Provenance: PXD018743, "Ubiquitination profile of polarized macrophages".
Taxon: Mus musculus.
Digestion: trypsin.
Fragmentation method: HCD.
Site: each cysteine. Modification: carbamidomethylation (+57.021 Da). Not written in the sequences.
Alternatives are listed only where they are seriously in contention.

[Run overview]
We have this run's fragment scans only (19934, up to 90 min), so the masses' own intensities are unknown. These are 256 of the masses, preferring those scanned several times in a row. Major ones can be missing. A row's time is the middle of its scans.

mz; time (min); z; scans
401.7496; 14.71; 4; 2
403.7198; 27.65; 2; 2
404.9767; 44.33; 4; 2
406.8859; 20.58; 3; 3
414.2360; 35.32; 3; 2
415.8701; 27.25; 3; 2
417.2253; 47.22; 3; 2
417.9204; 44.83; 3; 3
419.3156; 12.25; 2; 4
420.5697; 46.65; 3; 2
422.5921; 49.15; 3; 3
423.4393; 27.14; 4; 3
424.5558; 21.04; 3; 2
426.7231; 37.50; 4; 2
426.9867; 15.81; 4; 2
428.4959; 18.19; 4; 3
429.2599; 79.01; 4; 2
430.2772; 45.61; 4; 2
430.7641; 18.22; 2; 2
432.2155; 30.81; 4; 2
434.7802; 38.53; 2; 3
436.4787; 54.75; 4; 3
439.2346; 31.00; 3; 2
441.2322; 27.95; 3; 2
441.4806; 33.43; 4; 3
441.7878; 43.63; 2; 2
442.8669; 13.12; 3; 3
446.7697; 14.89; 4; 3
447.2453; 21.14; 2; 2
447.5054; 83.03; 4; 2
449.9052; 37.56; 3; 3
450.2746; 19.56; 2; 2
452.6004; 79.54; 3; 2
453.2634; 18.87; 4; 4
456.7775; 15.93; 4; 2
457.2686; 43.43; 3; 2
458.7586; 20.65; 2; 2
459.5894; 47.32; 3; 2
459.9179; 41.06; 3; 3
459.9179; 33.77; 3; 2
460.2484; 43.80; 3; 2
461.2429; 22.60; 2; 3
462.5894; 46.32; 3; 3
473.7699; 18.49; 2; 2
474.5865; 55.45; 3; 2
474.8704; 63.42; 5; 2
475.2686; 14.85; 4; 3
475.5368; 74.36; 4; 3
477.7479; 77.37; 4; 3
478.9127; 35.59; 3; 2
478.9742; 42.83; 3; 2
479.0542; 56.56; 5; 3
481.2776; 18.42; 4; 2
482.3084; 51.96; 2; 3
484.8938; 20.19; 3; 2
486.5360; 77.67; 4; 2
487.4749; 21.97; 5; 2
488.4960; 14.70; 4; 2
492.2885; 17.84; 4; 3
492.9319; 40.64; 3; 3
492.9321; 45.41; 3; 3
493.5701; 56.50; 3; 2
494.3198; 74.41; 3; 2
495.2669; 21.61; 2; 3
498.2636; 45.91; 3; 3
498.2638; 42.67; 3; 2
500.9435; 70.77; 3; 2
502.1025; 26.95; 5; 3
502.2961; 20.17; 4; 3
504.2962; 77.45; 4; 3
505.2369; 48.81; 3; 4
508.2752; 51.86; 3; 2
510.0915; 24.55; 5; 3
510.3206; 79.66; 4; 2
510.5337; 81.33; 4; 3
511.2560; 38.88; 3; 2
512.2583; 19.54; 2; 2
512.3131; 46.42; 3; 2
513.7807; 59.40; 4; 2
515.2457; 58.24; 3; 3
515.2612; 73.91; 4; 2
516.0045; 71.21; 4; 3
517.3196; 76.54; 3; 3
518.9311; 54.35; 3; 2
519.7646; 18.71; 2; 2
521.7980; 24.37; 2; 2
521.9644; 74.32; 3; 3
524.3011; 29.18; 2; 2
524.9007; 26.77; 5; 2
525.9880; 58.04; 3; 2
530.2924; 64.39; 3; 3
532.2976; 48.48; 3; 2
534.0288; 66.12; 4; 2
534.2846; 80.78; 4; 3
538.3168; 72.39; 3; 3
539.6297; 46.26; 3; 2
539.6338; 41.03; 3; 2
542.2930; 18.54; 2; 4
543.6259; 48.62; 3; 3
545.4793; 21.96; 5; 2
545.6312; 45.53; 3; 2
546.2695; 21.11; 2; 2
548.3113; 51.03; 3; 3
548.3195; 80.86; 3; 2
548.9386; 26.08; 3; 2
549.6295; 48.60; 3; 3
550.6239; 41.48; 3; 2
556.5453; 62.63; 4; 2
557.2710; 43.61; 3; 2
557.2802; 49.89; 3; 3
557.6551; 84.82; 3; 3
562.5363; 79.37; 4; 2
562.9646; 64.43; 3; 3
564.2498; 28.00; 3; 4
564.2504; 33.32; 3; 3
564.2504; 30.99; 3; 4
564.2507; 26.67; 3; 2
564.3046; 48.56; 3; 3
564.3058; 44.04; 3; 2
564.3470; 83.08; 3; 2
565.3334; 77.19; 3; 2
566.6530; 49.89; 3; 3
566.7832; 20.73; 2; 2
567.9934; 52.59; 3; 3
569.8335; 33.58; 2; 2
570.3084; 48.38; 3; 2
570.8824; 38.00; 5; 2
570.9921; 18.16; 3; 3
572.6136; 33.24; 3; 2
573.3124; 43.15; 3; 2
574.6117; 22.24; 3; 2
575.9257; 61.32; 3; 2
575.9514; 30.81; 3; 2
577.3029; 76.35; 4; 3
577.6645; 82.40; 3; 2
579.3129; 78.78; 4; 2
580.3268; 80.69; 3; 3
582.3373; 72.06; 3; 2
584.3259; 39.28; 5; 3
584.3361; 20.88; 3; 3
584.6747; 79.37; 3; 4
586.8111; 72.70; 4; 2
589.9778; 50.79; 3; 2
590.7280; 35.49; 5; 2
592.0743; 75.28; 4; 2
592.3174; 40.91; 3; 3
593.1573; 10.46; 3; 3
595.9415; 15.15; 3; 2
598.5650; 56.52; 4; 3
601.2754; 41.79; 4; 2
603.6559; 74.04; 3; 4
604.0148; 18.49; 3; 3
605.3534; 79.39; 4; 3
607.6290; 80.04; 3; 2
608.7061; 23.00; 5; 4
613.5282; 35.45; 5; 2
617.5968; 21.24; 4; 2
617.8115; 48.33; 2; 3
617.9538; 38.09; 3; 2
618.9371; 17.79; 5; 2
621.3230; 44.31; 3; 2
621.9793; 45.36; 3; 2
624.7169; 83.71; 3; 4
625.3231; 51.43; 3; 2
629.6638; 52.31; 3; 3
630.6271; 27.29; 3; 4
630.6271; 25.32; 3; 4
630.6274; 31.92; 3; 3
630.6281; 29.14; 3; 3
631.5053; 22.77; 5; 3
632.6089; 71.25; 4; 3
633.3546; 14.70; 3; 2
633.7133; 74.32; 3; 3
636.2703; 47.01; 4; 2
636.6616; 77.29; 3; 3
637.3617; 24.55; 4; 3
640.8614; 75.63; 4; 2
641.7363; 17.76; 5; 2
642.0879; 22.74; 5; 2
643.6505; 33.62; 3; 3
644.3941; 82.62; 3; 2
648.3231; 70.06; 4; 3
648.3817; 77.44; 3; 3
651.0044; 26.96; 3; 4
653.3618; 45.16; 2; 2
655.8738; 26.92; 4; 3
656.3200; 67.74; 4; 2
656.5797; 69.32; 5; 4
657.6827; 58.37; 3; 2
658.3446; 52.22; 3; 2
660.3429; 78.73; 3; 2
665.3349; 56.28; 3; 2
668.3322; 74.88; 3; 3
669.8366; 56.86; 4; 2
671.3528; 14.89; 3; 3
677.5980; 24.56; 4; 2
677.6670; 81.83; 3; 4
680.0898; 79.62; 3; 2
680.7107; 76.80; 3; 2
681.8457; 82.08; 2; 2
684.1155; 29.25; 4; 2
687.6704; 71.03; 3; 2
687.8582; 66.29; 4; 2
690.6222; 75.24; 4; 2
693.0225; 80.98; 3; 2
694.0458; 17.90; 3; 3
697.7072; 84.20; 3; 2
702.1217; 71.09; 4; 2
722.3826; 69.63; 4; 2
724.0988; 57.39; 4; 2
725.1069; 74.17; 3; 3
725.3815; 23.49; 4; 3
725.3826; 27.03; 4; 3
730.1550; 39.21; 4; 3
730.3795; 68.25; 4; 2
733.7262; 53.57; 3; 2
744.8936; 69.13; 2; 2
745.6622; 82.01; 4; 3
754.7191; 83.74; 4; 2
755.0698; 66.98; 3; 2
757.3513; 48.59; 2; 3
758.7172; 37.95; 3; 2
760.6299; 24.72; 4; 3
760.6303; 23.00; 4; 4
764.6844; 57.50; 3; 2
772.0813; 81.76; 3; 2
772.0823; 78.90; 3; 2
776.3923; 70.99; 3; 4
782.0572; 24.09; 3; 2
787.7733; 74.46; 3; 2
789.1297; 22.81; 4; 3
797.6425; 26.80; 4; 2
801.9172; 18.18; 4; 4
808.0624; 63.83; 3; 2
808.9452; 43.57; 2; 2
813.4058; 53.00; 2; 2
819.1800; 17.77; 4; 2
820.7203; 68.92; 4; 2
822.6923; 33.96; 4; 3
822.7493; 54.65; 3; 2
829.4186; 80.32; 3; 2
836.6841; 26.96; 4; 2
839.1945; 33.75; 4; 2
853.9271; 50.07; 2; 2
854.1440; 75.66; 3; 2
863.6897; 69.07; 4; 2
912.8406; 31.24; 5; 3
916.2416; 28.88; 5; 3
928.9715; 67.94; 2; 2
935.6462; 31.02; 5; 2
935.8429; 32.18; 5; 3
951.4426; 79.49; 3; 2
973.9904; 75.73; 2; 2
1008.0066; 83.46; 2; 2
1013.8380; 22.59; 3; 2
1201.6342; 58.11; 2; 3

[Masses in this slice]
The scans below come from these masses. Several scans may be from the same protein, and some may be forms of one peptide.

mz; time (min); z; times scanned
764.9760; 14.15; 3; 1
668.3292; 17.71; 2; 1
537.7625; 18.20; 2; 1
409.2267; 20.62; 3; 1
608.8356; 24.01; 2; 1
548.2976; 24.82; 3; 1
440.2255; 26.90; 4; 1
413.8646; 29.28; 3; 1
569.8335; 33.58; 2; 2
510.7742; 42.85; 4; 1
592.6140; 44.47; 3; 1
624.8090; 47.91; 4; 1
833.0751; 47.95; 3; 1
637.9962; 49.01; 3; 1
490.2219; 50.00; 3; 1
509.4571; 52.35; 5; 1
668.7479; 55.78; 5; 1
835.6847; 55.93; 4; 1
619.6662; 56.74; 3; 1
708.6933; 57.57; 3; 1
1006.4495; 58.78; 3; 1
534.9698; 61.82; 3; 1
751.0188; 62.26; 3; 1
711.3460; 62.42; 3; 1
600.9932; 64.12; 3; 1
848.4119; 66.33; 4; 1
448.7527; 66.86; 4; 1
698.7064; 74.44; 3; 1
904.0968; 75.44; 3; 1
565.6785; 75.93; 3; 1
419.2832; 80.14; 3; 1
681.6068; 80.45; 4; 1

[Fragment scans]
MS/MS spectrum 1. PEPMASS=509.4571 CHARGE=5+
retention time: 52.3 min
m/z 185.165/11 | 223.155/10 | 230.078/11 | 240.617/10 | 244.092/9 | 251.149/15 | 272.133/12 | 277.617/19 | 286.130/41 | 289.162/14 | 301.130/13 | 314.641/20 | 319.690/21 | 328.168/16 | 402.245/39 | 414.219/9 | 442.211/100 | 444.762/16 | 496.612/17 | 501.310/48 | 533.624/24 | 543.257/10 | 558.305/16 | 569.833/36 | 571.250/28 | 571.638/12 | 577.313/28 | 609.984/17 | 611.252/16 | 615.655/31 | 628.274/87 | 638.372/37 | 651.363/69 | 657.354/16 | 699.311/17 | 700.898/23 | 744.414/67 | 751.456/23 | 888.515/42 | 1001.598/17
Explained peaks:
289.162 y3 +GGR
402.245 y4 +L
501.310 y5 +V
638.372 y6 +H
319.690 y6 2+
751.456 y7 +L
888.515 y8 +H
444.762 y8 2+
1001.598 y9 +I
569.833 y10 2+ +H
651.363 y11 2+ +Y
700.898 y12 2+ +V
744.414 y13 2+ +S
496.612 y13 3+
558.305 y15 3+ +GQ
577.313 y16 3+ +G
615.655 y17 3+ +D
571.250 b5
628.274 b6 +G
699.311 b7 +A
272.133 y3-NH3
328.168 b3-H2O
442.211 b4-H2O
611.252 b6-NH3
543.257 a5
223.155 int. HI-CO
230.078 int. DGG
244.092 int. GAD
251.149 int. HI
301.130 int. YH
Possible identities:
1) M[Oxidation]VVNE[Dehydrated]GADGGQSVYHIHLHVLGGR	60%
From: Adenosine 5'-monophosphoramidase HINT1 (Hint1, P70349), if the peptide is right

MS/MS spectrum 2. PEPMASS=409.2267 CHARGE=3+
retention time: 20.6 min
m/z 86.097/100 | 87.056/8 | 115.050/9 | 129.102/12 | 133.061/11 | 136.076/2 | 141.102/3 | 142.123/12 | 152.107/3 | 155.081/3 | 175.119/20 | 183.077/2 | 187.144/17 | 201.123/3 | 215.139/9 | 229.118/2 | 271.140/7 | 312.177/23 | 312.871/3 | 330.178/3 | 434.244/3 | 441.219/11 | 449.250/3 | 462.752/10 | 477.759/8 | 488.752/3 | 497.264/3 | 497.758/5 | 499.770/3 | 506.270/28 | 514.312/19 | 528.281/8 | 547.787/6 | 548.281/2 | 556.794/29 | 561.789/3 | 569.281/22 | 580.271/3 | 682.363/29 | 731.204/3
Explained peaks:
175.119 y1 +R
312.177 y2 +H
441.219 y3 +E
569.281 y4 +Q
682.363 y5 +L
462.752 y6 2+ +K[GG]
506.270 y7 2+ +S
556.794 y8 2+ +T
215.139 b2 +LT
497.264 y7-H2O 2+
497.758 y7-NH3 2+
547.787 y8-H2O 2+
548.281 y8-NH3 2+
187.144 a2
330.178 int. SK[GG]
86.097 L/I immonium
Possible identities:
1) LTSK[GG]LQEHR	99%
From: GRB10-interacting GYF protein 2 (Gigyf2, Q6Y7W8)

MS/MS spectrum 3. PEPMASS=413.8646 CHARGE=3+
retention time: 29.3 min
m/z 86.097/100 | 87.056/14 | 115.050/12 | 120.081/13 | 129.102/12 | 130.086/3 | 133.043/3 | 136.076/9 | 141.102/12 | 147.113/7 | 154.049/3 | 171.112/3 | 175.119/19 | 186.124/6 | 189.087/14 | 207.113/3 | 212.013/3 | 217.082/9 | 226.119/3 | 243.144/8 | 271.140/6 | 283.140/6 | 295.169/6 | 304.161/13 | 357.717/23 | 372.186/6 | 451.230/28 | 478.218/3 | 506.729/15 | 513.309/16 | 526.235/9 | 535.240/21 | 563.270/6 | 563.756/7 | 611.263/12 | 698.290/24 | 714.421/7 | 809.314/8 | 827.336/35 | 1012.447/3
Explained peaks:
175.119 y1 +R
304.161 y2 +E
451.230 y3 +F
226.119 y3 2+
611.263 y4 +C
698.290 y5 +S
827.336 y6 +E
535.240 y7 2+ +K[GG]
563.756 y8 2+ +G
171.112 b2 +IG
526.235 y7-H2O 2+
189.087 int. ES-CO
217.082 int. ES
372.186 int. K[GG]E
86.097 L/I immonium
120.081 F immonium
133.043 C(cam) immonium
Possible identities:
1) IGK[GG]ESCFER	99%
From: Protein phosphatase EYA3 (Eya3, P97480) (or a close relative)

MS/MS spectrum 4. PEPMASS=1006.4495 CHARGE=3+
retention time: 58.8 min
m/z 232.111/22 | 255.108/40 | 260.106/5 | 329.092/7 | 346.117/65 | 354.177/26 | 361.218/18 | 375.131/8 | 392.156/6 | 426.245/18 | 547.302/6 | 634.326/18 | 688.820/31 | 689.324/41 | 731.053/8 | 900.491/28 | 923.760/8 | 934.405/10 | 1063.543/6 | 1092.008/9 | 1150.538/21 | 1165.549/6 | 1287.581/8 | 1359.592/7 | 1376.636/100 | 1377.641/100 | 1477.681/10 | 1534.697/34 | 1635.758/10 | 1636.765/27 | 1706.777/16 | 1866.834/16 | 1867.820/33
Explained peaks:
361.218 y3 +SVR
547.302 y4 +W
634.326 y5 +S
1376.636 y10
688.820 y10 2+
1477.681 y11 +T
1534.697 y12 +G
1635.758 y13 +T
1706.777 y14 +A
346.117 b3 +NAC
1150.538 b10
1866.834 b17
1359.592 y10-NH3
329.092 b3-NH3
232.111 int. CV-CO
260.106 int. CV
375.131 int. CVD
689.324 y10 2+ M+1
1377.641 y10 M+1
1636.765 y13 M+1
Possible identities:
1) NACVDQFTTLCATGTPENCK[GG]SWSVR selected as M+1	90%
From: Xanthine dehydrogenase/oxidase (Xdh, Q00519)

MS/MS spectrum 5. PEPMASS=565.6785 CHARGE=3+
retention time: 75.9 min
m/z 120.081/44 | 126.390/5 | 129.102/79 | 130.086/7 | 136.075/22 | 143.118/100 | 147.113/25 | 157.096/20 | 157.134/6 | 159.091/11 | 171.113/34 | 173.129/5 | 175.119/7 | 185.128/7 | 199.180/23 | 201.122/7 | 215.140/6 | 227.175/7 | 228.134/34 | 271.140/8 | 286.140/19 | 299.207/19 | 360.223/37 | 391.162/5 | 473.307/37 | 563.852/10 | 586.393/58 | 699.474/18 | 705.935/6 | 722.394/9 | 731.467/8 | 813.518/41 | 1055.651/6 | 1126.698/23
Explained peaks:
147.113 y1 +K
360.223 y4 +GGV
473.307 y5 +L
586.393 y6 +I
699.474 y7 +I
813.518 y8 +N
1055.651 y9 +K[GG]
1126.698 y10 +A
563.852 y10 2+
171.113 b2 +GL
228.134 b3 +G
129.102 y1-H2O
130.086 y1-NH3
143.118 a2
157.096 int. GV
157.134 int. IA-CO
185.128 int. IA
199.180 int. II-CO
227.175 int. II
286.140 int. GVE
Possible identities:
1) GLGVEIAK[GG]NIILGGVK	99%
From: Ubiquitin-like modifier-activating enzyme 1 (Uba1, Q02053) (or a close relative)

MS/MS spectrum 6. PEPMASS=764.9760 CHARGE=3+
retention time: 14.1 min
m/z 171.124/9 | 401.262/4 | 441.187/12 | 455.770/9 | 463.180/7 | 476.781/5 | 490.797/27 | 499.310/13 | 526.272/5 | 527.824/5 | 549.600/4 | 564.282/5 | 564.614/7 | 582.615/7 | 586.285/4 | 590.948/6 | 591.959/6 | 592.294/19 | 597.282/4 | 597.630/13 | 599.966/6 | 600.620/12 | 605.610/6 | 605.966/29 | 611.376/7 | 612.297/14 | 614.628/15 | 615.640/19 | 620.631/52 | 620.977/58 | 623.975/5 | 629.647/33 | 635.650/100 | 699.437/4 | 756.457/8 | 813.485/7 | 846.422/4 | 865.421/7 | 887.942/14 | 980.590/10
Explained peaks: none
Possible identities: no confident match

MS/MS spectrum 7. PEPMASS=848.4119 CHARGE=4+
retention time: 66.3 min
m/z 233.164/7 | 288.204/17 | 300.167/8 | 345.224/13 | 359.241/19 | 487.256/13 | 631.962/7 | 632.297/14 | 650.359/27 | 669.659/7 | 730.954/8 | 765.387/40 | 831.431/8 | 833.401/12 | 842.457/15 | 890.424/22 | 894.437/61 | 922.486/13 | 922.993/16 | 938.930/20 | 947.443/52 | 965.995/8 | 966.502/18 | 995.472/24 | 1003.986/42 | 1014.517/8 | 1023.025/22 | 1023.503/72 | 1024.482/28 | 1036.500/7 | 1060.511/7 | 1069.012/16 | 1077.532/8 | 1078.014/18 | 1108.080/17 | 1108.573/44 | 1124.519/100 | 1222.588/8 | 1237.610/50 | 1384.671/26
Explained peaks:
288.204 y2 +LR
359.241 y3 +A
650.359 y5 +YQ
765.387 y6 +D
894.437 y7 +E
1124.519 y9 +TE
1237.610 y10 +I
1384.671 y11 +F
1036.500 b8
1222.588 b10 +SV
833.401 b14 2+
890.424 b15 2+ +N
947.443 b16 2+ +N
631.962 b16 3+
1003.986 b17 2+ +L
669.659 b17 3+
1077.532 b18 2+ +F
938.930 b16-NH3 2+
995.472 b17-NH3 2+
1069.012 b18-NH3 2+
632.297 b16 3+ M+1
Possible identities:
1) SVQNHNNK[GG]SVNESLNNLFITEEDYQALR	90%
From: Clathrin heavy chain 1 (Cltc, Q68FD5)

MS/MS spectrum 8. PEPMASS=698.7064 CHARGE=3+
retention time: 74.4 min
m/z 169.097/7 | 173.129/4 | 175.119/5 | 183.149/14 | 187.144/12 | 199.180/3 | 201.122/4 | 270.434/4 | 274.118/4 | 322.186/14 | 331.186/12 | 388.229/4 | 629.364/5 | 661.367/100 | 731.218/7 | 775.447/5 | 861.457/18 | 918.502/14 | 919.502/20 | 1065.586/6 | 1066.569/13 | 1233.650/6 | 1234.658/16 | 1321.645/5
Explained peaks:
175.119 y1 +R
322.186 y2 +F
661.367 y5 +PIE
331.186 y5 2+
918.502 y8 +GSI
1065.586 y9 +F
861.457 b7
1233.650 b11
169.097 int. PA
173.129 int. SI-CO
201.122 int. SI
Possible identities:
1) GPSTYK[GG]IPAFGSIPIEFR	90%
From: Xanthine dehydrogenase/oxidase (Xdh, Q00519)

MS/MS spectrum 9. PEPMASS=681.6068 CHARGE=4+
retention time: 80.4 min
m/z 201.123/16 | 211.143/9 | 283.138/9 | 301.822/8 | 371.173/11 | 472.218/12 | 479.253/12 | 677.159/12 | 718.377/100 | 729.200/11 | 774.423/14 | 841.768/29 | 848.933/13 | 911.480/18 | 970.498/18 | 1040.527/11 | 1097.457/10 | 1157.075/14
Explained peaks:
774.423 y6
911.480 y7 +H
1040.527 y8 +E
718.377 y12 2+
479.253 y12 3+
848.933 y14 2+ +NF
1157.075 y18 2+
841.768 y20 3+ +PI
201.123 b2 +SI
211.143 int. IP
283.138 int. PNA
371.173 int. PIC
472.218 int. PICT
Possible identities:
1) SIPICTLK[GG]NFPNAIEHTLQWAR	90%
From: Ubiquitin-like modifier-activating enzyme 1 (Uba1, Q02053)

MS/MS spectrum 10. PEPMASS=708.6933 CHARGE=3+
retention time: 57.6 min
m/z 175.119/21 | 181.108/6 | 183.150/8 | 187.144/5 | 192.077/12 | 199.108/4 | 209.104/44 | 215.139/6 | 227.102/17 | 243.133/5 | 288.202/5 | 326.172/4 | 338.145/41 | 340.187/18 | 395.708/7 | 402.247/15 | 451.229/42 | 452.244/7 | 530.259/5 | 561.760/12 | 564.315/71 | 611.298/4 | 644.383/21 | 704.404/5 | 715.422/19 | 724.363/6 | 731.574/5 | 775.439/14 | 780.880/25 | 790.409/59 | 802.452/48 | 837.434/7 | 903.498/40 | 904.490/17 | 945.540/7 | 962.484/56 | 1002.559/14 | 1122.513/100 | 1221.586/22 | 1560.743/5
Explained peaks:
175.119 y1 +R
288.202 y2 +L
402.247 y3 +N
644.383 y4 +K[GG]
715.422 y5 +A
802.452 y6 +S
962.484 y7 +C
1122.513 y8 +C
561.760 y8 2+
1221.586 y9 +V
611.298 y9 2+
1560.743 y12 +PEL
780.880 y12 2+
837.434 y13 2+ +L
209.104 b2 +AH
338.145 b3 +E
451.229 b4 +I
564.315 b5 +L
790.409 b7 +PE
395.708 b7 2+
903.498 b8 +L
452.244 b8 2+
1002.559 b9 +V
181.108 a2
199.108 int. PE-CO
215.139 int. EI-CO
227.102 int. PE
243.133 int. EI
340.187 int. LPE
Possible identities:
1) AHEILPELVCCSAK[GG]NLR	99%
From: T-complex protein 1 subunit theta (Cct8, P42932)

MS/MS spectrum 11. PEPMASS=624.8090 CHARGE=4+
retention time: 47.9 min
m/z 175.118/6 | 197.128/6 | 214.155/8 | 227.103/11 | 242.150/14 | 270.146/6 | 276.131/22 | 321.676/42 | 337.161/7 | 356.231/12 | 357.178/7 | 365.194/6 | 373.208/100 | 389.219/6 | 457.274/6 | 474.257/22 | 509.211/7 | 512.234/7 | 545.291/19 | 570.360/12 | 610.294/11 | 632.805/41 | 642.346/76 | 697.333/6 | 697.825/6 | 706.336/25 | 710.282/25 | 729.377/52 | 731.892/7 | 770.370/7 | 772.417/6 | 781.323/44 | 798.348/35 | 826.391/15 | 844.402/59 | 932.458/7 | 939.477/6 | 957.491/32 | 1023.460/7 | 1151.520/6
Explained peaks:
373.208 y3 +PEK
474.257 y4 +T
545.291 y5 +A
642.346 y6 +P
321.676 y6 2+
729.377 y7 +S
365.194 y7 2+
844.402 y8 +D
957.491 y9 +L
337.161 b3 +AQH
509.211 b5 +GD
710.282 b7 +SN
781.323 b8 +A
1023.460 b9 +K[GG]
512.234 b9 2+
1151.520 b10 +Q
632.805 b11 2+ +L
706.336 b12 2+ +F
770.370 b13 2+ +Q
826.391 y8-H2O
939.477 y9-H2O
697.333 b12-H2O 2+
697.825 b12-NH3 2+
214.155 int. QL-CO
227.103 int. PE
242.150 int. QL
270.146 int. PAT
357.178 int. QLD
389.219 int. QLF
Possible identities:
1) AQHGDSNAK[GG]QLFQLDSPATPEK	99%
From: Xanthine dehydrogenase/oxidase (Xdh, Q00519)

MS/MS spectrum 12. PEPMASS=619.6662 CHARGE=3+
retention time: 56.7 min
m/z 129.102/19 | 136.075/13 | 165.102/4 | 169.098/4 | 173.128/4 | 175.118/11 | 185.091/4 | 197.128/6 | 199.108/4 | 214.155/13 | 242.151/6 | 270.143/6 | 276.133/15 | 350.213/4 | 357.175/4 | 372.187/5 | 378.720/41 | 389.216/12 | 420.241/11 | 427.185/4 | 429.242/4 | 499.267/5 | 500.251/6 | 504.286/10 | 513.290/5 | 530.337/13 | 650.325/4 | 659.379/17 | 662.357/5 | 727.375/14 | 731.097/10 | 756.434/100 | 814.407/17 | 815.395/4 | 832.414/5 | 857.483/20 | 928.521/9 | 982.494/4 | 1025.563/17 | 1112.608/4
Explained peaks:
175.118 y1 +R
530.337 y3 +K[GG]I
659.379 y4 +E
756.434 y5 +P
378.720 y5 2+
857.483 y6 +T
429.242 y6 2+
928.521 y7 +A
1025.563 y8 +P
513.290 y8 2+
1112.608 y9 +S
242.151 b2 +QL
389.216 b3 +F
832.414 b7
420.241 y6-H2O 2+
504.286 y8-H2O 2+
662.357 y11-NH3 2+
372.187 b3-NH3
499.267 b4-H2O
500.251 b4-NH3
727.375 b6-H2O
814.407 b7-H2O
815.395 b7-NH3
982.494 b9-H2O
214.155 a2
169.098 int. PA
185.091 int. SP
199.108 int. TP
270.143 int. PAT
276.133 int. FQ
357.175 int. QLD
Possible identities:
1) QLFQLDSPATPEK[GG]IR	99%
From: Xanthine dehydrogenase/oxidase (Xdh, Q00519)

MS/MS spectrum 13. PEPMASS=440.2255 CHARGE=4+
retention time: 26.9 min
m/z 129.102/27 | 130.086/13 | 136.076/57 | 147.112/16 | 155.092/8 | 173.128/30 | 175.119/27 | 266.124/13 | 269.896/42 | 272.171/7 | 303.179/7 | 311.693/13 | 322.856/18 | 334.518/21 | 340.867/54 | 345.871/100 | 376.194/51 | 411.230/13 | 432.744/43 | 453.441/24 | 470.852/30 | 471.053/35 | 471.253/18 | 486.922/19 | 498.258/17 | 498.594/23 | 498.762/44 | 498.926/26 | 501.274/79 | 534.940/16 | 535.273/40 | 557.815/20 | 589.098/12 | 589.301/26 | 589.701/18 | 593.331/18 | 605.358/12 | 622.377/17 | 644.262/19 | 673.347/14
Explained peaks:
175.119 y1 +R
272.171 y2 +P
622.377 y5 +PPR
311.693 y5 2+
432.744 y7 2+ +NQ
501.274 y8 2+ +H
334.518 y8 3+
557.815 y9 2+ +L
593.331 y10 2+ +A
673.347 y11 2+ +C
498.258 y12 3+ +F
266.124 b2 +HQ
644.262 b5 +FCA
605.358 y5-NH3
303.179 y5-NH3 2+
498.594 y12 3+ M+1
498.926 y12 3+ M+2
Possible identities:
1) HQFCALHNQPPRPR	99%
From: Ubiquitin-like modifier-activating enzyme 1 (Uba1, Q02053)

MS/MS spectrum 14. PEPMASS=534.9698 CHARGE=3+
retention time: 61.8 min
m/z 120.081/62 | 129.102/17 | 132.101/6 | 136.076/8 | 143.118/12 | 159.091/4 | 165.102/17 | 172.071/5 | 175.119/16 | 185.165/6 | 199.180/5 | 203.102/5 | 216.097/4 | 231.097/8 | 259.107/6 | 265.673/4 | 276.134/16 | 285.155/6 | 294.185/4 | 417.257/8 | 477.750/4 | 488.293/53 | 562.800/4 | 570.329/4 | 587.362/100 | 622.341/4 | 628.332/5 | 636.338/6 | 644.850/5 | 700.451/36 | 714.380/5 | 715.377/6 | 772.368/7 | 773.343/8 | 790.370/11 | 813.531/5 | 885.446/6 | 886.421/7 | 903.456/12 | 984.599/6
Explained peaks:
175.119 y1 +R
417.257 y2 +K[GG]
488.293 y3 +A
587.362 y4 +V
294.185 y4 2+
700.451 y5 +L
813.531 y6 +L
984.599 y8 +GN
276.134 b2 +FQ
790.370 b7
903.456 b8 +L
259.107 b2-NH3
772.368 b7-H2O
773.343 b7-NH3
885.446 b8-H2O
172.071 int. GN
203.102 int. TE-CO
231.097 int. TE
285.155 int. LGN
120.081 F immonium
Possible identities:
1) FQTELGNLLVAK[GG]R	99%
From: Guanylate-binding protein 2 (Gbp2, Q9Z0E6)

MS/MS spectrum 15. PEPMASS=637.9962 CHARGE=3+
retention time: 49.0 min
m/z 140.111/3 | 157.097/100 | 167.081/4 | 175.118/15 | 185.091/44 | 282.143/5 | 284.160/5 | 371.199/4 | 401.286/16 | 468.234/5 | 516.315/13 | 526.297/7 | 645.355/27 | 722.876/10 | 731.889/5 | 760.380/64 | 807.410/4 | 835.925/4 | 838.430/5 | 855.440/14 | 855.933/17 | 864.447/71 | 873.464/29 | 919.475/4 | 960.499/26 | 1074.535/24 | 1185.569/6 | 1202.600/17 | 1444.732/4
Explained peaks:
175.118 y1 +R
401.286 y3 +LI
516.315 y4 +D
645.355 y5 +E
760.380 y6 +D
873.464 y7 +L
960.499 y8 +S
1074.535 y9 +N
1202.600 y10 +Q
1444.732 y11 +K[GG]
722.876 y11 2+
864.447 y14 2+ +PSV
185.091 b2 +SP
282.143 b3 +P
838.430 b7
1185.569 y10-NH3
807.410 y13-NH3 2+
855.440 y14-H2O 2+
855.933 y14-NH3 2+
167.081 b2-H2O
468.234 b8-NH3 2+
157.097 a2
284.160 int. PSV
371.199 int. K[GG]Q
526.297 int. PSVK[GG]
Possible identities:
1) SPPSVK[GG]QNSLDEDLIR	99%
From: Ubiquitin-like modifier-activating enzyme 1 (Uba1, Q02053)

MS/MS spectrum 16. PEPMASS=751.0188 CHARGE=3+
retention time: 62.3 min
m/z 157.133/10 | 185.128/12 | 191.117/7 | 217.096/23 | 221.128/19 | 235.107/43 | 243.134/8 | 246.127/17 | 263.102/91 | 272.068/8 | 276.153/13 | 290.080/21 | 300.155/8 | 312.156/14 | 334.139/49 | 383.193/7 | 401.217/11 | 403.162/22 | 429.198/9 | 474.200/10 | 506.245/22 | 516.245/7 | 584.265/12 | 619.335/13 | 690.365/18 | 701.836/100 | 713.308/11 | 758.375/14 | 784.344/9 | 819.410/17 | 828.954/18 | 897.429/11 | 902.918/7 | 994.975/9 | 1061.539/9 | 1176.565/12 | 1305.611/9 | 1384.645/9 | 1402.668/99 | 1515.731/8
Explained peaks:
276.153 y2 +EK
506.245 y4 +TE
619.335 y5 +L
690.365 y6 +A
819.410 y7 +E
1061.539 y8 +K[GG]
1176.565 y9 +D
1305.611 y10 +E
1402.668 y11 +P
701.836 y11 2+
1515.731 y12 +L
758.375 y12 2+
902.918 y14 2+ +EC
994.975 y16 2+ +AL
263.102 b2 +FD
334.139 b3 +A
1384.645 y11-H2O
235.107 a2
157.133 int. AL-CO
185.128 int. AL
243.134 int. LE
272.068 int. EC-H2O
290.080 int. EC
300.155 int. DAL
403.162 int. LEC
429.198 int. DALE
474.200 int. ALEC
516.245 int. LECL
584.265 int. PEDK[GG]
713.308 int. PEDK[GG]E
784.344 int. PEDK[GG]EA
Possible identities:
1) FDALECLPEDK[GG]EALTEEK	99%
From: Ubiquitin-like modifier-activating enzyme 1 (Uba1, Q02053)

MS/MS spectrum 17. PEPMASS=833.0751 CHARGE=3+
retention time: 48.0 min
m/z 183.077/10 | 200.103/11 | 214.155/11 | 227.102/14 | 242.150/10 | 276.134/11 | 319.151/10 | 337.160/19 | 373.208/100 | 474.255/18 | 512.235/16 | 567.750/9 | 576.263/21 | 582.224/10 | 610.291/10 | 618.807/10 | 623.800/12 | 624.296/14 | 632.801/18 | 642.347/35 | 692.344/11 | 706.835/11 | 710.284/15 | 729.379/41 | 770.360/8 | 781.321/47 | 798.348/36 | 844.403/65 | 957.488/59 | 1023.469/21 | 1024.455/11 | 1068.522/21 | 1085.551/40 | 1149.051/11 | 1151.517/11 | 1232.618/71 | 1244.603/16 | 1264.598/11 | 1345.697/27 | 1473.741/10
Explained peaks:
373.208 y3 +PEK
474.255 y4 +T
642.347 y6 +PA
729.379 y7 +S
844.403 y8 +D
957.488 y9 +L
1085.551 y10 +Q
1232.618 y11 +F
1345.697 y12 +L
1473.741 y13 +Q
1149.051 y20 2+
200.103 b2 +AQ
337.160 b3 +H
710.284 b7
781.321 b8 +A
1023.469 b9 +K[GG]
512.235 b9 2+
1151.517 b10 +Q
576.263 b10 2+
1264.598 b11 +L
632.801 b11 2+
770.360 b13 2+ +FQ
1068.522 y10-NH3
183.077 b2-NH3
319.151 b3-H2O
567.750 b10-NH3 2+
623.800 b11-H2O 2+
624.296 b11-NH3 2+
214.155 int. QL-CO
227.102 int. PE
242.150 int. QL
276.134 int. FQ
Possible identities:
1) AQHGDSNAK[GG]QLFQLDSPATPEK selected as M+1	99%
From: Xanthine dehydrogenase/oxidase (Xdh, Q00519)

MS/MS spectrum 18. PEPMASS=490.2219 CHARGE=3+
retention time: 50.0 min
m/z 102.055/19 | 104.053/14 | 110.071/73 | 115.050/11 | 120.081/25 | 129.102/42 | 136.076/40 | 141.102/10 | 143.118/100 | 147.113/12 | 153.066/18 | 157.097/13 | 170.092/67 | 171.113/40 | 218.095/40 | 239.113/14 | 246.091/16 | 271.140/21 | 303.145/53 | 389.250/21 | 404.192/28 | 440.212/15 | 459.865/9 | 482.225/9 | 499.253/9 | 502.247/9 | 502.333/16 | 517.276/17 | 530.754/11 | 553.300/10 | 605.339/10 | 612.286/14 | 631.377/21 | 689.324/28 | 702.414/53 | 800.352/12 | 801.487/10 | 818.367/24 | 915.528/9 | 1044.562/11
Explained peaks:
303.145 y2 +HF
404.192 y3 +T
517.276 y4 +L
689.324 y6 +GD
818.367 y7 +E
530.754 y8 2+ +K[GG]
612.286 y9 2+ +Y
246.091 b2 +NM
800.352 y7-H2O
218.095 a2
239.113 int. TH
102.055 E immonium
104.053 M immonium
110.071 H immonium
120.081 F immonium
136.076 Y immonium
Possible identities:
1) NMYK[GG]EGDLTHF	99%
From: Xanthine dehydrogenase/oxidase (Xdh, Q00519)

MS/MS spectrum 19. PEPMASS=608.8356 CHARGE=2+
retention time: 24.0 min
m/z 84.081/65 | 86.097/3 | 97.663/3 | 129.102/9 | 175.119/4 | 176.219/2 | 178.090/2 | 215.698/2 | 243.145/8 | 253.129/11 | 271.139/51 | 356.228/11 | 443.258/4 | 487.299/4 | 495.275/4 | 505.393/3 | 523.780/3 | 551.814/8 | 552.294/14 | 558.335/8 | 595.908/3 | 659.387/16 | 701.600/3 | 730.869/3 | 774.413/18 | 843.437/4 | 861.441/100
Explained peaks:
175.119 y1 +R
487.299 y5
558.335 y6 +A
659.387 y7 +T
774.413 y8 +D
861.441 y9 +S
552.294 y10 2+ +K[GG]
356.228 b2 +LK[GG]
443.258 b3 +S
843.437 y9-H2O
86.097 L/I immonium
Possible identities:
1) LK[GG]SDTAAAAVR	99%
From: Ubiquitin-like modifier-activating enzyme 1 (Uba1, Q02053)

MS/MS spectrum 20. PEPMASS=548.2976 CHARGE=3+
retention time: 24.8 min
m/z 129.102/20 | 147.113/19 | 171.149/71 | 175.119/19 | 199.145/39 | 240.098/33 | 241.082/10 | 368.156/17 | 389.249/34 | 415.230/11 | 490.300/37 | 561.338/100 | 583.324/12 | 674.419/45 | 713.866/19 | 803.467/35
Explained peaks:
147.113 y1 +K
389.249 y2 +K[GG]
490.300 y3 +T
561.338 y4 +A
674.419 y5 +I
803.467 y6 +E
199.145 b2 +VV
583.324 b5 +QQQ
129.102 y1-H2O
713.866 y11-H2O 2+
171.149 a2
415.230 int. ATK[GG]
Possible identities:
1) VVQQQQEEIATK[GG]K	99%
From: Integrator complex subunit 4 (Ints4, Q8CIM8)

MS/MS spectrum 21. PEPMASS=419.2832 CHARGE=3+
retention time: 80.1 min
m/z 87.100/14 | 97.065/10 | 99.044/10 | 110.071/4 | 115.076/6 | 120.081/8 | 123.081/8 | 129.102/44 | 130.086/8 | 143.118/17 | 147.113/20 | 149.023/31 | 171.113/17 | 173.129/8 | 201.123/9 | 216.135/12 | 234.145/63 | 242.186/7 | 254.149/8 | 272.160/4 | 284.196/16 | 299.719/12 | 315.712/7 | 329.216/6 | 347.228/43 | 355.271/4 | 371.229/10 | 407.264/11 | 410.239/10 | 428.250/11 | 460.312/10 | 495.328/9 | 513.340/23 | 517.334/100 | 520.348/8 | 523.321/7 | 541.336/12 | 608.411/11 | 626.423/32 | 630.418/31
Explained peaks:
147.113 y1 +K
234.145 y2 +S
347.228 y3 +L
460.312 y4 +L
517.334 y5 +G
630.418 y6 +L
315.712 y6 2+
242.186 b2 +LK
355.271 b3 +I
513.340 b5 +AS
626.423 b6 +L
129.102 y1-H2O
130.086 y1-NH3
216.135 y2-H2O
329.216 y3-H2O
495.328 b5-H2O
608.411 b6-H2O
143.118 int. LG-CO
171.113 int. LG
173.129 int. SL-CO
201.123 int. SL
254.149 int. IAS-H2O
272.160 int. IAS
284.196 int. LLG
371.229 int. SLLG
Possible identities:
1) LKIASLLGLLSK	99%
From: Integrator complex subunit 4 (Ints4, Q8CIM8)

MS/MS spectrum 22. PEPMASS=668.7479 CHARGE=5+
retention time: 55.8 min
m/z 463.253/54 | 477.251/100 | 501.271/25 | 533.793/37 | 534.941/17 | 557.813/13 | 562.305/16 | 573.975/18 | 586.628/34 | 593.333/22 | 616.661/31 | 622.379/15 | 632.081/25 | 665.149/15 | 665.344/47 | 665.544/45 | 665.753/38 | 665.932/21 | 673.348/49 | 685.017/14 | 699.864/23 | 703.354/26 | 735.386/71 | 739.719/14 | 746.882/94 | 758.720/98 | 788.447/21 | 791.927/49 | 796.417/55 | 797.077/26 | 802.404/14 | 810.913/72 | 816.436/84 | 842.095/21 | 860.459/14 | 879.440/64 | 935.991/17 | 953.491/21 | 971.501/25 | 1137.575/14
Compared with scan 13, this peptide measures about 1581.83 Da heavier. Shared peaks include scan 13's y5, y8 2+, y9 2+, y10 2+ and y11 2+.
Explained peaks:
622.379 y5
501.271 y8 2+ +HNQ
557.813 y9 2+ +L
593.333 y10 2+ +A
673.348 y11 2+ +C
746.882 y12 2+ +F
810.913 y13 2+ +Q
879.440 y14 2+ +H
586.628 y14 3+
935.991 y15 2+ +L
971.501 y16 2+ +A
739.719 y18 3+ +FQ
1137.575 y19 2+ +G
758.720 y19 3+
796.417 y20 3+ +I
842.095 y21 3+ +H
703.354 b6
816.436 b7 +L
953.491 b8 +H
477.251 b8 2+
533.793 b9 2+ +I
562.305 b10 2+ +G
699.864 b12 2+ +FQ
735.386 b13 2+ +A
791.927 b14 2+ +L
860.459 b15 2+ +H
573.975 b15 3+
616.661 b16 3+ +Q
802.404 y13-NH3 2+
665.149 p-H2O 5+
665.344 p-NH3 5+
665.544 p-NH3 5+ M+1
Possible identities:
1) YSRPAQLHIGFQALHQFCALHNQPPRPR	99%
From: Ubiquitin-like modifier-activating enzyme 1 (Uba1, Q02053)

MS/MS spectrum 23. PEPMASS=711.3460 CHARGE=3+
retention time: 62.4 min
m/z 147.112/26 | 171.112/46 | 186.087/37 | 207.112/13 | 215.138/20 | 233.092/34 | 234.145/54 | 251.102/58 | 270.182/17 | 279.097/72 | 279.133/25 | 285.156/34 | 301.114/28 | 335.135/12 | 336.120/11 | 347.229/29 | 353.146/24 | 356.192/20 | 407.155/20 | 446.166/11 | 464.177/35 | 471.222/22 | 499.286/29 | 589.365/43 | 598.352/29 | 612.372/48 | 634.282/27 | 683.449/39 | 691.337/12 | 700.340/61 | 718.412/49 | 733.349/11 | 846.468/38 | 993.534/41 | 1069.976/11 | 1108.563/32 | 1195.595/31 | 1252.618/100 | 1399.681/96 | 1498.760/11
Explained peaks:
147.112 y1 +K
234.145 y2 +S
347.229 y3 +L
589.365 y4 +K[GG]
718.412 y5 +E
846.468 y6 +Q
993.534 y7 +F
1108.563 y8 +D
1195.595 y9 +S
1252.618 y10 +G
1399.681 y11 +F
700.340 y11 2+
1498.760 y12 +V
279.097 b2 +YD
336.120 b3 +G
464.177 b4 +Q
634.282 b6 +VA
733.349 b7 +V
691.337 y11-H2O 2+
446.166 b4-H2O
251.102 a2
171.112 int. VA
186.087 int. GQ
270.182 int. VAV
285.156 int. GQV
301.114 int. DGQ
356.192 int. GQVA
407.155 int. FGSD
Possible identities:
1) YDGQVAVFGSDFQEK[GG]LSK	99%
From: Ubiquitin-like modifier-activating enzyme 1 (Uba1, Q02053)

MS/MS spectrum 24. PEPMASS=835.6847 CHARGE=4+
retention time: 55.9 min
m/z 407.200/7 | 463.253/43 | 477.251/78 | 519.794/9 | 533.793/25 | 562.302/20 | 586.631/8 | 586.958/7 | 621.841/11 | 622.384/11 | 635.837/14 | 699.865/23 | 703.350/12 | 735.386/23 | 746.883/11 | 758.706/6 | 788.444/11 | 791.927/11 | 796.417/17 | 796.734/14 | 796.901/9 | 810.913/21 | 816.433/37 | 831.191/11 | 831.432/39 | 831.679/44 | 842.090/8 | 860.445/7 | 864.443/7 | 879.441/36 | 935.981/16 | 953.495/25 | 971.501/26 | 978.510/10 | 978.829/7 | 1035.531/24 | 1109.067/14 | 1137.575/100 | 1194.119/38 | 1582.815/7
The same neutral mass as scan 22, at another charge and at about the same time. The peaks in common include scan 22's y12 2+, y13 2+, y14 2+, y14 3+, y15 2+, y16 2+, y19 2+ and y20 3+.
Explained peaks:
622.384 y5
746.883 y12 2+
810.913 y13 2+ +Q
879.441 y14 2+ +H
586.631 y14 3+
935.981 y15 2+ +L
971.501 y16 2+ +A
1035.531 y17 2+ +Q
1109.067 y18 2+ +F
1137.575 y19 2+ +G
1194.119 y20 2+ +I
796.417 y20 3+
978.510 y25 3+
407.200 b3 +YSR
703.350 b6 +PAQ
816.433 b7 +L
953.495 b8 +H
477.251 b8 2+
533.793 b9 2+ +I
562.302 b10 2+ +G
635.837 b11 2+ +F
699.865 b12 2+ +Q
735.386 b13 2+ +A
791.927 b14 2+ +L
788.444 a7
831.432 p-NH3 4+
831.679 p-NH3 4+ M+1
Possible identities:
1) YSRPAQLHIGFQALHQFCALHNQPPRPR	90%
From: Ubiquitin-like modifier-activating enzyme 1 (Uba1, Q02053)

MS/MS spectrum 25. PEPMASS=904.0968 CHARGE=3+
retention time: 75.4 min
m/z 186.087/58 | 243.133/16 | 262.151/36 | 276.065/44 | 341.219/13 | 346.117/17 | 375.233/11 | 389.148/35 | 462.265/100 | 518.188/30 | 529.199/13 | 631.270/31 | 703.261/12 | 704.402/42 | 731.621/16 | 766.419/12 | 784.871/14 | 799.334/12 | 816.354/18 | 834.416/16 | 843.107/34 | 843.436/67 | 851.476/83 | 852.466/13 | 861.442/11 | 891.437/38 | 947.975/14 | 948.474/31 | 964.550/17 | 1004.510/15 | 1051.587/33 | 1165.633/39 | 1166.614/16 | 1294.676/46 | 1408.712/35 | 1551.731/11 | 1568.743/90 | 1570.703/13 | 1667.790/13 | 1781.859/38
Explained peaks:
262.151 y2 +SR
375.233 y3 +L
462.265 y4 +S
704.402 y5 +K[GG]
851.476 y6 +F
964.550 y7 +L
1051.587 y8 +S
1165.633 y9 +N
1294.676 y10 +E
1408.712 y11 +N
1568.743 y12 +C
784.871 y12 2+
1667.790 y13 +V
834.416 y13 2+
1781.859 y14 +N
891.437 y14 2+
947.975 y15 2+ +I
1004.510 y16 2+ +L
186.087 b2 +GQ
346.117 b3 +C
703.261 b6 +DLE
816.354 b7 +L
1551.731 y12-NH3
799.334 b7-NH3
243.133 int. LE
276.065 int. CD
341.219 int. LIN
389.148 int. CDL
518.188 int. CDLE
Possible identities:
1) GQCDLELINVCNENSLFK[GG]SLSR	90%
From: Clathrin heavy chain 1 (Cltc, Q68FD5)

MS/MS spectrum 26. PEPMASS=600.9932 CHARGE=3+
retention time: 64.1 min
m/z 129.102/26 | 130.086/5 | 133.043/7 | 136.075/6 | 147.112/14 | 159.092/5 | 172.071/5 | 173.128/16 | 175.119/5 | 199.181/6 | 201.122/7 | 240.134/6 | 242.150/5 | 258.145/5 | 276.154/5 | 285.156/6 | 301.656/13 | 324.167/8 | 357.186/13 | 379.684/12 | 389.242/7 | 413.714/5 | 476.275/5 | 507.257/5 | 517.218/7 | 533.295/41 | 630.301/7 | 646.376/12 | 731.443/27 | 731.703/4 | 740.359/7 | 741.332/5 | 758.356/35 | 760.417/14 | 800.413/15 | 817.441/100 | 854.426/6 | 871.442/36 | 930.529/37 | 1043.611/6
Explained peaks:
147.112 y1 +K
276.154 y2 +E
389.242 y3 +L
476.275 y4 +S
533.295 y5 +G
646.376 y6 +L
760.417 y7 +N
817.441 y8 +G
930.529 y9 +L
1043.611 y10 +L
357.186 b2 +NK[GG]
517.218 b3 +C
630.301 b4 +L
758.356 b5 +Q
379.684 b5 2+
871.442 b6 +L
129.102 y1-H2O
130.086 y1-NH3
258.145 y2-H2O
800.413 y8-NH3
740.359 b5-H2O
741.332 b5-NH3
854.426 b6-NH3
172.071 int. GN
173.128 int. SL-CO
201.122 int. SL
242.150 int. LQ
285.156 int. LGN
133.043 C(cam) immonium
Possible identities:
1) NK[GG]CLQLLGNLGSLEK	99%
From: Integrator complex subunit 4 (Ints4, Q8CIM8)

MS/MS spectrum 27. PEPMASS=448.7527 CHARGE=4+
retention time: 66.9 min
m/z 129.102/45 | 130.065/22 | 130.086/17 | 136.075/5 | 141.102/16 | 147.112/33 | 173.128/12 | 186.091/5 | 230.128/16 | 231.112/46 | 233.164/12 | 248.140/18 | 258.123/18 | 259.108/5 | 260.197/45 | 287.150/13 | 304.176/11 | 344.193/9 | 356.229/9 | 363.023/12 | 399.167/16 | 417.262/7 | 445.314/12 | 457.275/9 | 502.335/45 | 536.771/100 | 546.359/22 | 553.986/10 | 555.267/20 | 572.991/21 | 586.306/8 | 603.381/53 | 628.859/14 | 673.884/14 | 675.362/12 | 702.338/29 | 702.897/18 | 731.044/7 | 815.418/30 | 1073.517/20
Explained peaks:
147.112 y1 +K
260.197 y2 +L
502.335 y3 +K[GG]
603.381 y4 +T
628.859 y9 2+
129.102 y1-H2O
130.086 y1-NH3
258.123 b2-H2O
259.108 b2-NH3
675.362 b5-NH3
1073.517 b8-NH3
536.771 b8-H2O 2+
586.306 b9-H2O 2+
248.140 a2
304.176 int. FR
344.193 int. TK[GG]
356.229 int. K[GG]L
399.167 int. PWD
417.262 int. LFR
457.275 int. TK[GG]L
555.267 int. RPWD
Possible identities:
1) QFLFRPWDVTK[GG]LK	90%
From: Ubiquitin-like modifier-activating enzyme 1 (Uba1, Q02053)

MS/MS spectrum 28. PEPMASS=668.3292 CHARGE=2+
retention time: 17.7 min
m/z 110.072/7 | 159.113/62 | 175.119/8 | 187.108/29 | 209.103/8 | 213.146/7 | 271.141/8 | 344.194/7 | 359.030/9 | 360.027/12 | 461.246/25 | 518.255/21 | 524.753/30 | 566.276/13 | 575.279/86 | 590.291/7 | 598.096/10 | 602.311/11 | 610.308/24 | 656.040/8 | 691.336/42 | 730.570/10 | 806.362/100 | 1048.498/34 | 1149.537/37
Explained peaks:
175.119 y1 +R
461.246 y5
590.291 y6 +E
691.336 y7 +T
806.362 y8 +D
1048.498 y9 +K[GG]
524.753 y9 2+
1149.537 y10 +T
575.279 y10 2+
187.108 b2 +SV
566.276 y10-H2O 2+
159.113 a2
344.194 int. TK[GG]
Possible identities:
1) SVTK[GG]DTEGSAAR	99%
From: Integrator complex subunit 4 (Ints4, Q8CIM8)

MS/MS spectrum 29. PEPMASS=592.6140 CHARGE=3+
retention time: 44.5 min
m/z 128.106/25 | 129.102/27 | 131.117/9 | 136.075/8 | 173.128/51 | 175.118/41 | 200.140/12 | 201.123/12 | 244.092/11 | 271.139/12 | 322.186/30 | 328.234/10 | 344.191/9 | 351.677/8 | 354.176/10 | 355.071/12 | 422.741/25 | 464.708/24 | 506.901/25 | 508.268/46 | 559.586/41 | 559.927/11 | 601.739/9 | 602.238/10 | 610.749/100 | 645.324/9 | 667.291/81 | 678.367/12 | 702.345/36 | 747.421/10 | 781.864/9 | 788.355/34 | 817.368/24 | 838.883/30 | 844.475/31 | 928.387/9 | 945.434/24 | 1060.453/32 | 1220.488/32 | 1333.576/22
Explained peaks:
175.118 y1 +R
322.186 y2 +F
508.268 y3 +W
645.324 y4 +H
702.345 y5 +G
351.677 y5 2+
817.368 y6 +D
945.434 y7 +Q
1060.453 y8 +D
1220.488 y9 +C
610.749 y9 2+
1333.576 y10 +I
667.291 y10 2+
788.355 y11 2+ +K[GG]
838.883 y12 2+ +T
201.123 b2 +VT
464.708 y7-NH3 2+
601.739 y9-H2O 2+
602.238 y9-NH3 2+
173.128 a2
244.092 int. DQ
344.191 int. TK[GG]
Possible identities:
1) VTK[GG]ICDQDGHWFR	99%
From: Calcitonin gene-related peptide type 1 receptor (Calcrl, Q9R1W5)

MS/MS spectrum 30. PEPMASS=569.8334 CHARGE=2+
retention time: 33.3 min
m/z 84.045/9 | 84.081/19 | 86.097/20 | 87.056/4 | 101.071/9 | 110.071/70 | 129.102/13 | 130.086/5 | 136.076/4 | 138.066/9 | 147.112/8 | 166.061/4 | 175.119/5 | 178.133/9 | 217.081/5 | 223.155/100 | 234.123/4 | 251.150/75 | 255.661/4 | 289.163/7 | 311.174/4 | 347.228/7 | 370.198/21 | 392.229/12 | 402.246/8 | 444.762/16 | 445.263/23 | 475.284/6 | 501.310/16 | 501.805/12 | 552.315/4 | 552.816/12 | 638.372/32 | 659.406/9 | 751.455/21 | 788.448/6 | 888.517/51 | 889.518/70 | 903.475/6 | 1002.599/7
Explained peaks:
175.119 y1 +R
289.163 y3 +GG
402.246 y4 +L
501.310 y5 +V
638.372 y6 +H
751.455 y7 +L
888.517 y8 +H
444.762 y8 2+
251.150 b2 +HI
311.174 y6-NH3 2+
370.198 b3-H2O
889.518 b8-H2O
445.263 b8-H2O 2+
223.155 a2
86.097 L/I immonium
110.071 H immonium
Possible identities:
1) HIHLHVLGGR	90%
2) HLHIHVLGGR	5%
From: Adenosine 5'-monophosphoramidase HINT1 (Hint1, P70349) (or a close relative)

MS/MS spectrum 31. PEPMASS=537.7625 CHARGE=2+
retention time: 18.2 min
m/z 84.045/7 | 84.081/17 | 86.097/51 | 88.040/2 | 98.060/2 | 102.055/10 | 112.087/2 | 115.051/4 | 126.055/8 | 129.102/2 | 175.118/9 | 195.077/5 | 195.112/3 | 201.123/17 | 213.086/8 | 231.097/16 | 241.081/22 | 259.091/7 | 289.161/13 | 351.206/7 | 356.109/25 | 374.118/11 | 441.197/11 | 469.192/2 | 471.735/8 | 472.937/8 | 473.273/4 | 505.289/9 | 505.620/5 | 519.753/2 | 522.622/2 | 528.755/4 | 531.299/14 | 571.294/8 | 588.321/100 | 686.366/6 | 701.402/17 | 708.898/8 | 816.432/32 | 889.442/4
Explained peaks:
175.118 y1 +R
289.161 y2 +N
531.299 y3 +K[GG]
588.321 y4 +G
701.402 y5 +I
351.206 y5 2+
816.432 y6 +D
259.091 b2 +EE
374.118 b3 +D
571.294 y4-NH3
241.081 b2-H2O
356.109 b3-H2O
469.192 b4-H2O
102.055 a1
231.097 a2
528.755 p-H2O 2+
84.045 E-H2O immonium
86.097 L/I immonium
88.040 D immonium
112.087 R-NH3 immonium
Possible identities:
1) EEDIGK[GG]NR	99%
From: Ubiquitin-like modifier-activating enzyme 1 (Uba1, Q02053) (or a close relative)

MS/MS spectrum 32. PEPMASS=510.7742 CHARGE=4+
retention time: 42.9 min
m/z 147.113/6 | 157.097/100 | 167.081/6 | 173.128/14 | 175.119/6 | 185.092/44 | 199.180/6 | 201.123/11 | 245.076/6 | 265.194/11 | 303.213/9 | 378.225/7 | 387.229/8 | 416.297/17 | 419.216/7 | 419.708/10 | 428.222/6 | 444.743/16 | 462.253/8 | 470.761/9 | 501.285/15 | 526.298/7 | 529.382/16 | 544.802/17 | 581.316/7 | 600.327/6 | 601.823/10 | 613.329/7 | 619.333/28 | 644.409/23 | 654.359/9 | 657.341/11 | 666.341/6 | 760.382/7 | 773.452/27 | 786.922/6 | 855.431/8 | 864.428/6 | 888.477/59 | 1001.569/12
Compared with scan 15, this peptide measures about 128.10 Da heavier. The peaks in common include scan 15's b2. Shifted by that mass: scan 15's y1 to 303.213 (y2 here), y3 to 529.382 (y4 here), y4 to 644.409 (y5 here), y5 to 773.452 (y6 here), y6 to 888.477 (y7 here).
Explained peaks:
147.113 y1 +K
303.213 y2 +R
416.297 y3 +I
529.382 y4 +L
265.194 y4 2+
644.409 y5 +D
773.452 y6 +E
387.229 y6 2+
888.477 y7 +D
444.743 y7 2+
1001.569 y8 +L
501.285 y8 2+
544.802 y9 2+ +S
601.823 y10 2+ +N
786.922 y12 2+ +K[GG]Q
619.333 y15 3+ +PSV
185.092 b2 +SP
378.225 y6-H2O 2+
657.341 y11-NH3 2+
167.081 b2-H2O
157.097 a2
173.128 int. SL-CO
201.123 int. SL
245.076 int. DE
526.298 int. PSVK[GG]
654.359 int. PSVK[GG]Q
Possible identities:
1) SPPSVK[GG]QNSLDEDLIRK	99%
From: Ubiquitin-like modifier-activating enzyme 1 (Uba1, Q02053)

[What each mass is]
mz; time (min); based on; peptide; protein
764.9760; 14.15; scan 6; unassigned; -
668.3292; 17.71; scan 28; SVTK[GG]DTEGSAAR; Ints4
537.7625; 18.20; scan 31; EEDIGK[GG]NR; Uba1 (or a close relative)
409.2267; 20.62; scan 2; LTSK[GG]LQEHR; Gigyf2
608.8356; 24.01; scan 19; LK[GG]SDTAAAAVR; Uba1
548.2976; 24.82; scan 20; VVQQQQEEIATK[GG]K; Ints4
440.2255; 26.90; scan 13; HQFCALHNQPPRPR; Uba1
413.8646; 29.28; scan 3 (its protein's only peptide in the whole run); IGK[GG]ESCFER; Eya3 (or a close relative) (rests on one peptide)
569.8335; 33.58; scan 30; HIHLHVLGGR; Hint1 (or a close relative)
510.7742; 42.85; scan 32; SPPSVK[GG]QNSLDEDLIRK; Uba1
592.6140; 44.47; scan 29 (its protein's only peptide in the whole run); VTK[GG]ICDQDGHWFR; Calcrl (rests on one peptide)
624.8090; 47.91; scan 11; AQHGDSNAK[GG]QLFQLDSPATPEK; Xdh
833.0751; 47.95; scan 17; AQHGDSNAK[GG]QLFQLDSPATPEK selected as M+1; Xdh
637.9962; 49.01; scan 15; SPPSVK[GG]QNSLDEDLIR; Uba1
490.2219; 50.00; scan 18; NMYK[GG]EGDLTHF; Xdh
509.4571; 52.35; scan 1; M[Oxidation]VVNE[Dehydrated]GADGGQSVYHIHLHVLGGR (uncertain); Hint1, if the peptide is right
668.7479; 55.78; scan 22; YSRPAQLHIGFQALHQFCALHNQPPRPR; Uba1
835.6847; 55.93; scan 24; YSRPAQLHIGFQALHQFCALHNQPPRPR; Uba1
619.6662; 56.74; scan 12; QLFQLDSPATPEK[GG]IR; Xdh
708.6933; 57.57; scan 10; AHEILPELVCCSAK[GG]NLR; Cct8
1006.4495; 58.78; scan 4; NACVDQFTTLCATGTPENCK[GG]SWSVR selected as M+1; Xdh
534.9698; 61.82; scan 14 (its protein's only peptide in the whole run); FQTELGNLLVAK[GG]R; Gbp2 (rests on one peptide)
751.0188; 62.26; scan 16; FDALECLPEDK[GG]EALTEEK; Uba1
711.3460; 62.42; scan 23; YDGQVAVFGSDFQEK[GG]LSK; Uba1
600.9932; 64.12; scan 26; NK[GG]CLQLLGNLGSLEK; Ints4
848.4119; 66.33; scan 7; SVQNHNNK[GG]SVNESLNNLFITEEDYQALR; Cltc
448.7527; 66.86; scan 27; QFLFRPWDVTK[GG]LK; Uba1
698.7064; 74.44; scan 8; GPSTYK[GG]IPAFGSIPIEFR; Xdh
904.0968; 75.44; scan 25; GQCDLELINVCNENSLFK[GG]SLSR; Cltc
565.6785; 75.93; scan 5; GLGVEIAK[GG]NIILGGVK; Uba1 (or a close relative)
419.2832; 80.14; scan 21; LKIASLLGLLSK; Ints4
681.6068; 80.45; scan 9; SIPICTLK[GG]NFPNAIEHTLQWAR; Uba1

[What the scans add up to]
- Scans 4, 8, 11, 12, 17 and 18: 5 peptides of Xanthine dehydrogenase/oxidase (Xdh, Q00519). These scans cover residues 948-958, 1226-1243 and 1286-1334 of its 1335 residues.
- Scans 5, 9, 13, 15, 16, 19, 22, 23, 24, 27, 31 and 32: 11 peptides of Ubiquitin-like modifier-activating enzyme 1 (Uba1, Q02053). These scans cover residues 82-97, 120-127, 323-350, 369-385, 426-443, 451-468, 516-537 and 628-649 of its 1058 residues. 2 of the peptides could also come from a close relative.
- Scans 7 and 25: 2 peptides of Clathrin heavy chain 1 (Cltc, Q68FD5). These scans cover residues 924-945 and 1454-1481 of its 1675 residues.
- Scans 20, 21, 26 and 28: 4 peptides of Integrator complex subunit 4 (Ints4, Q8CIM8). These scans cover residues 16-28, 91-102 and 169-195 of its 964 residues.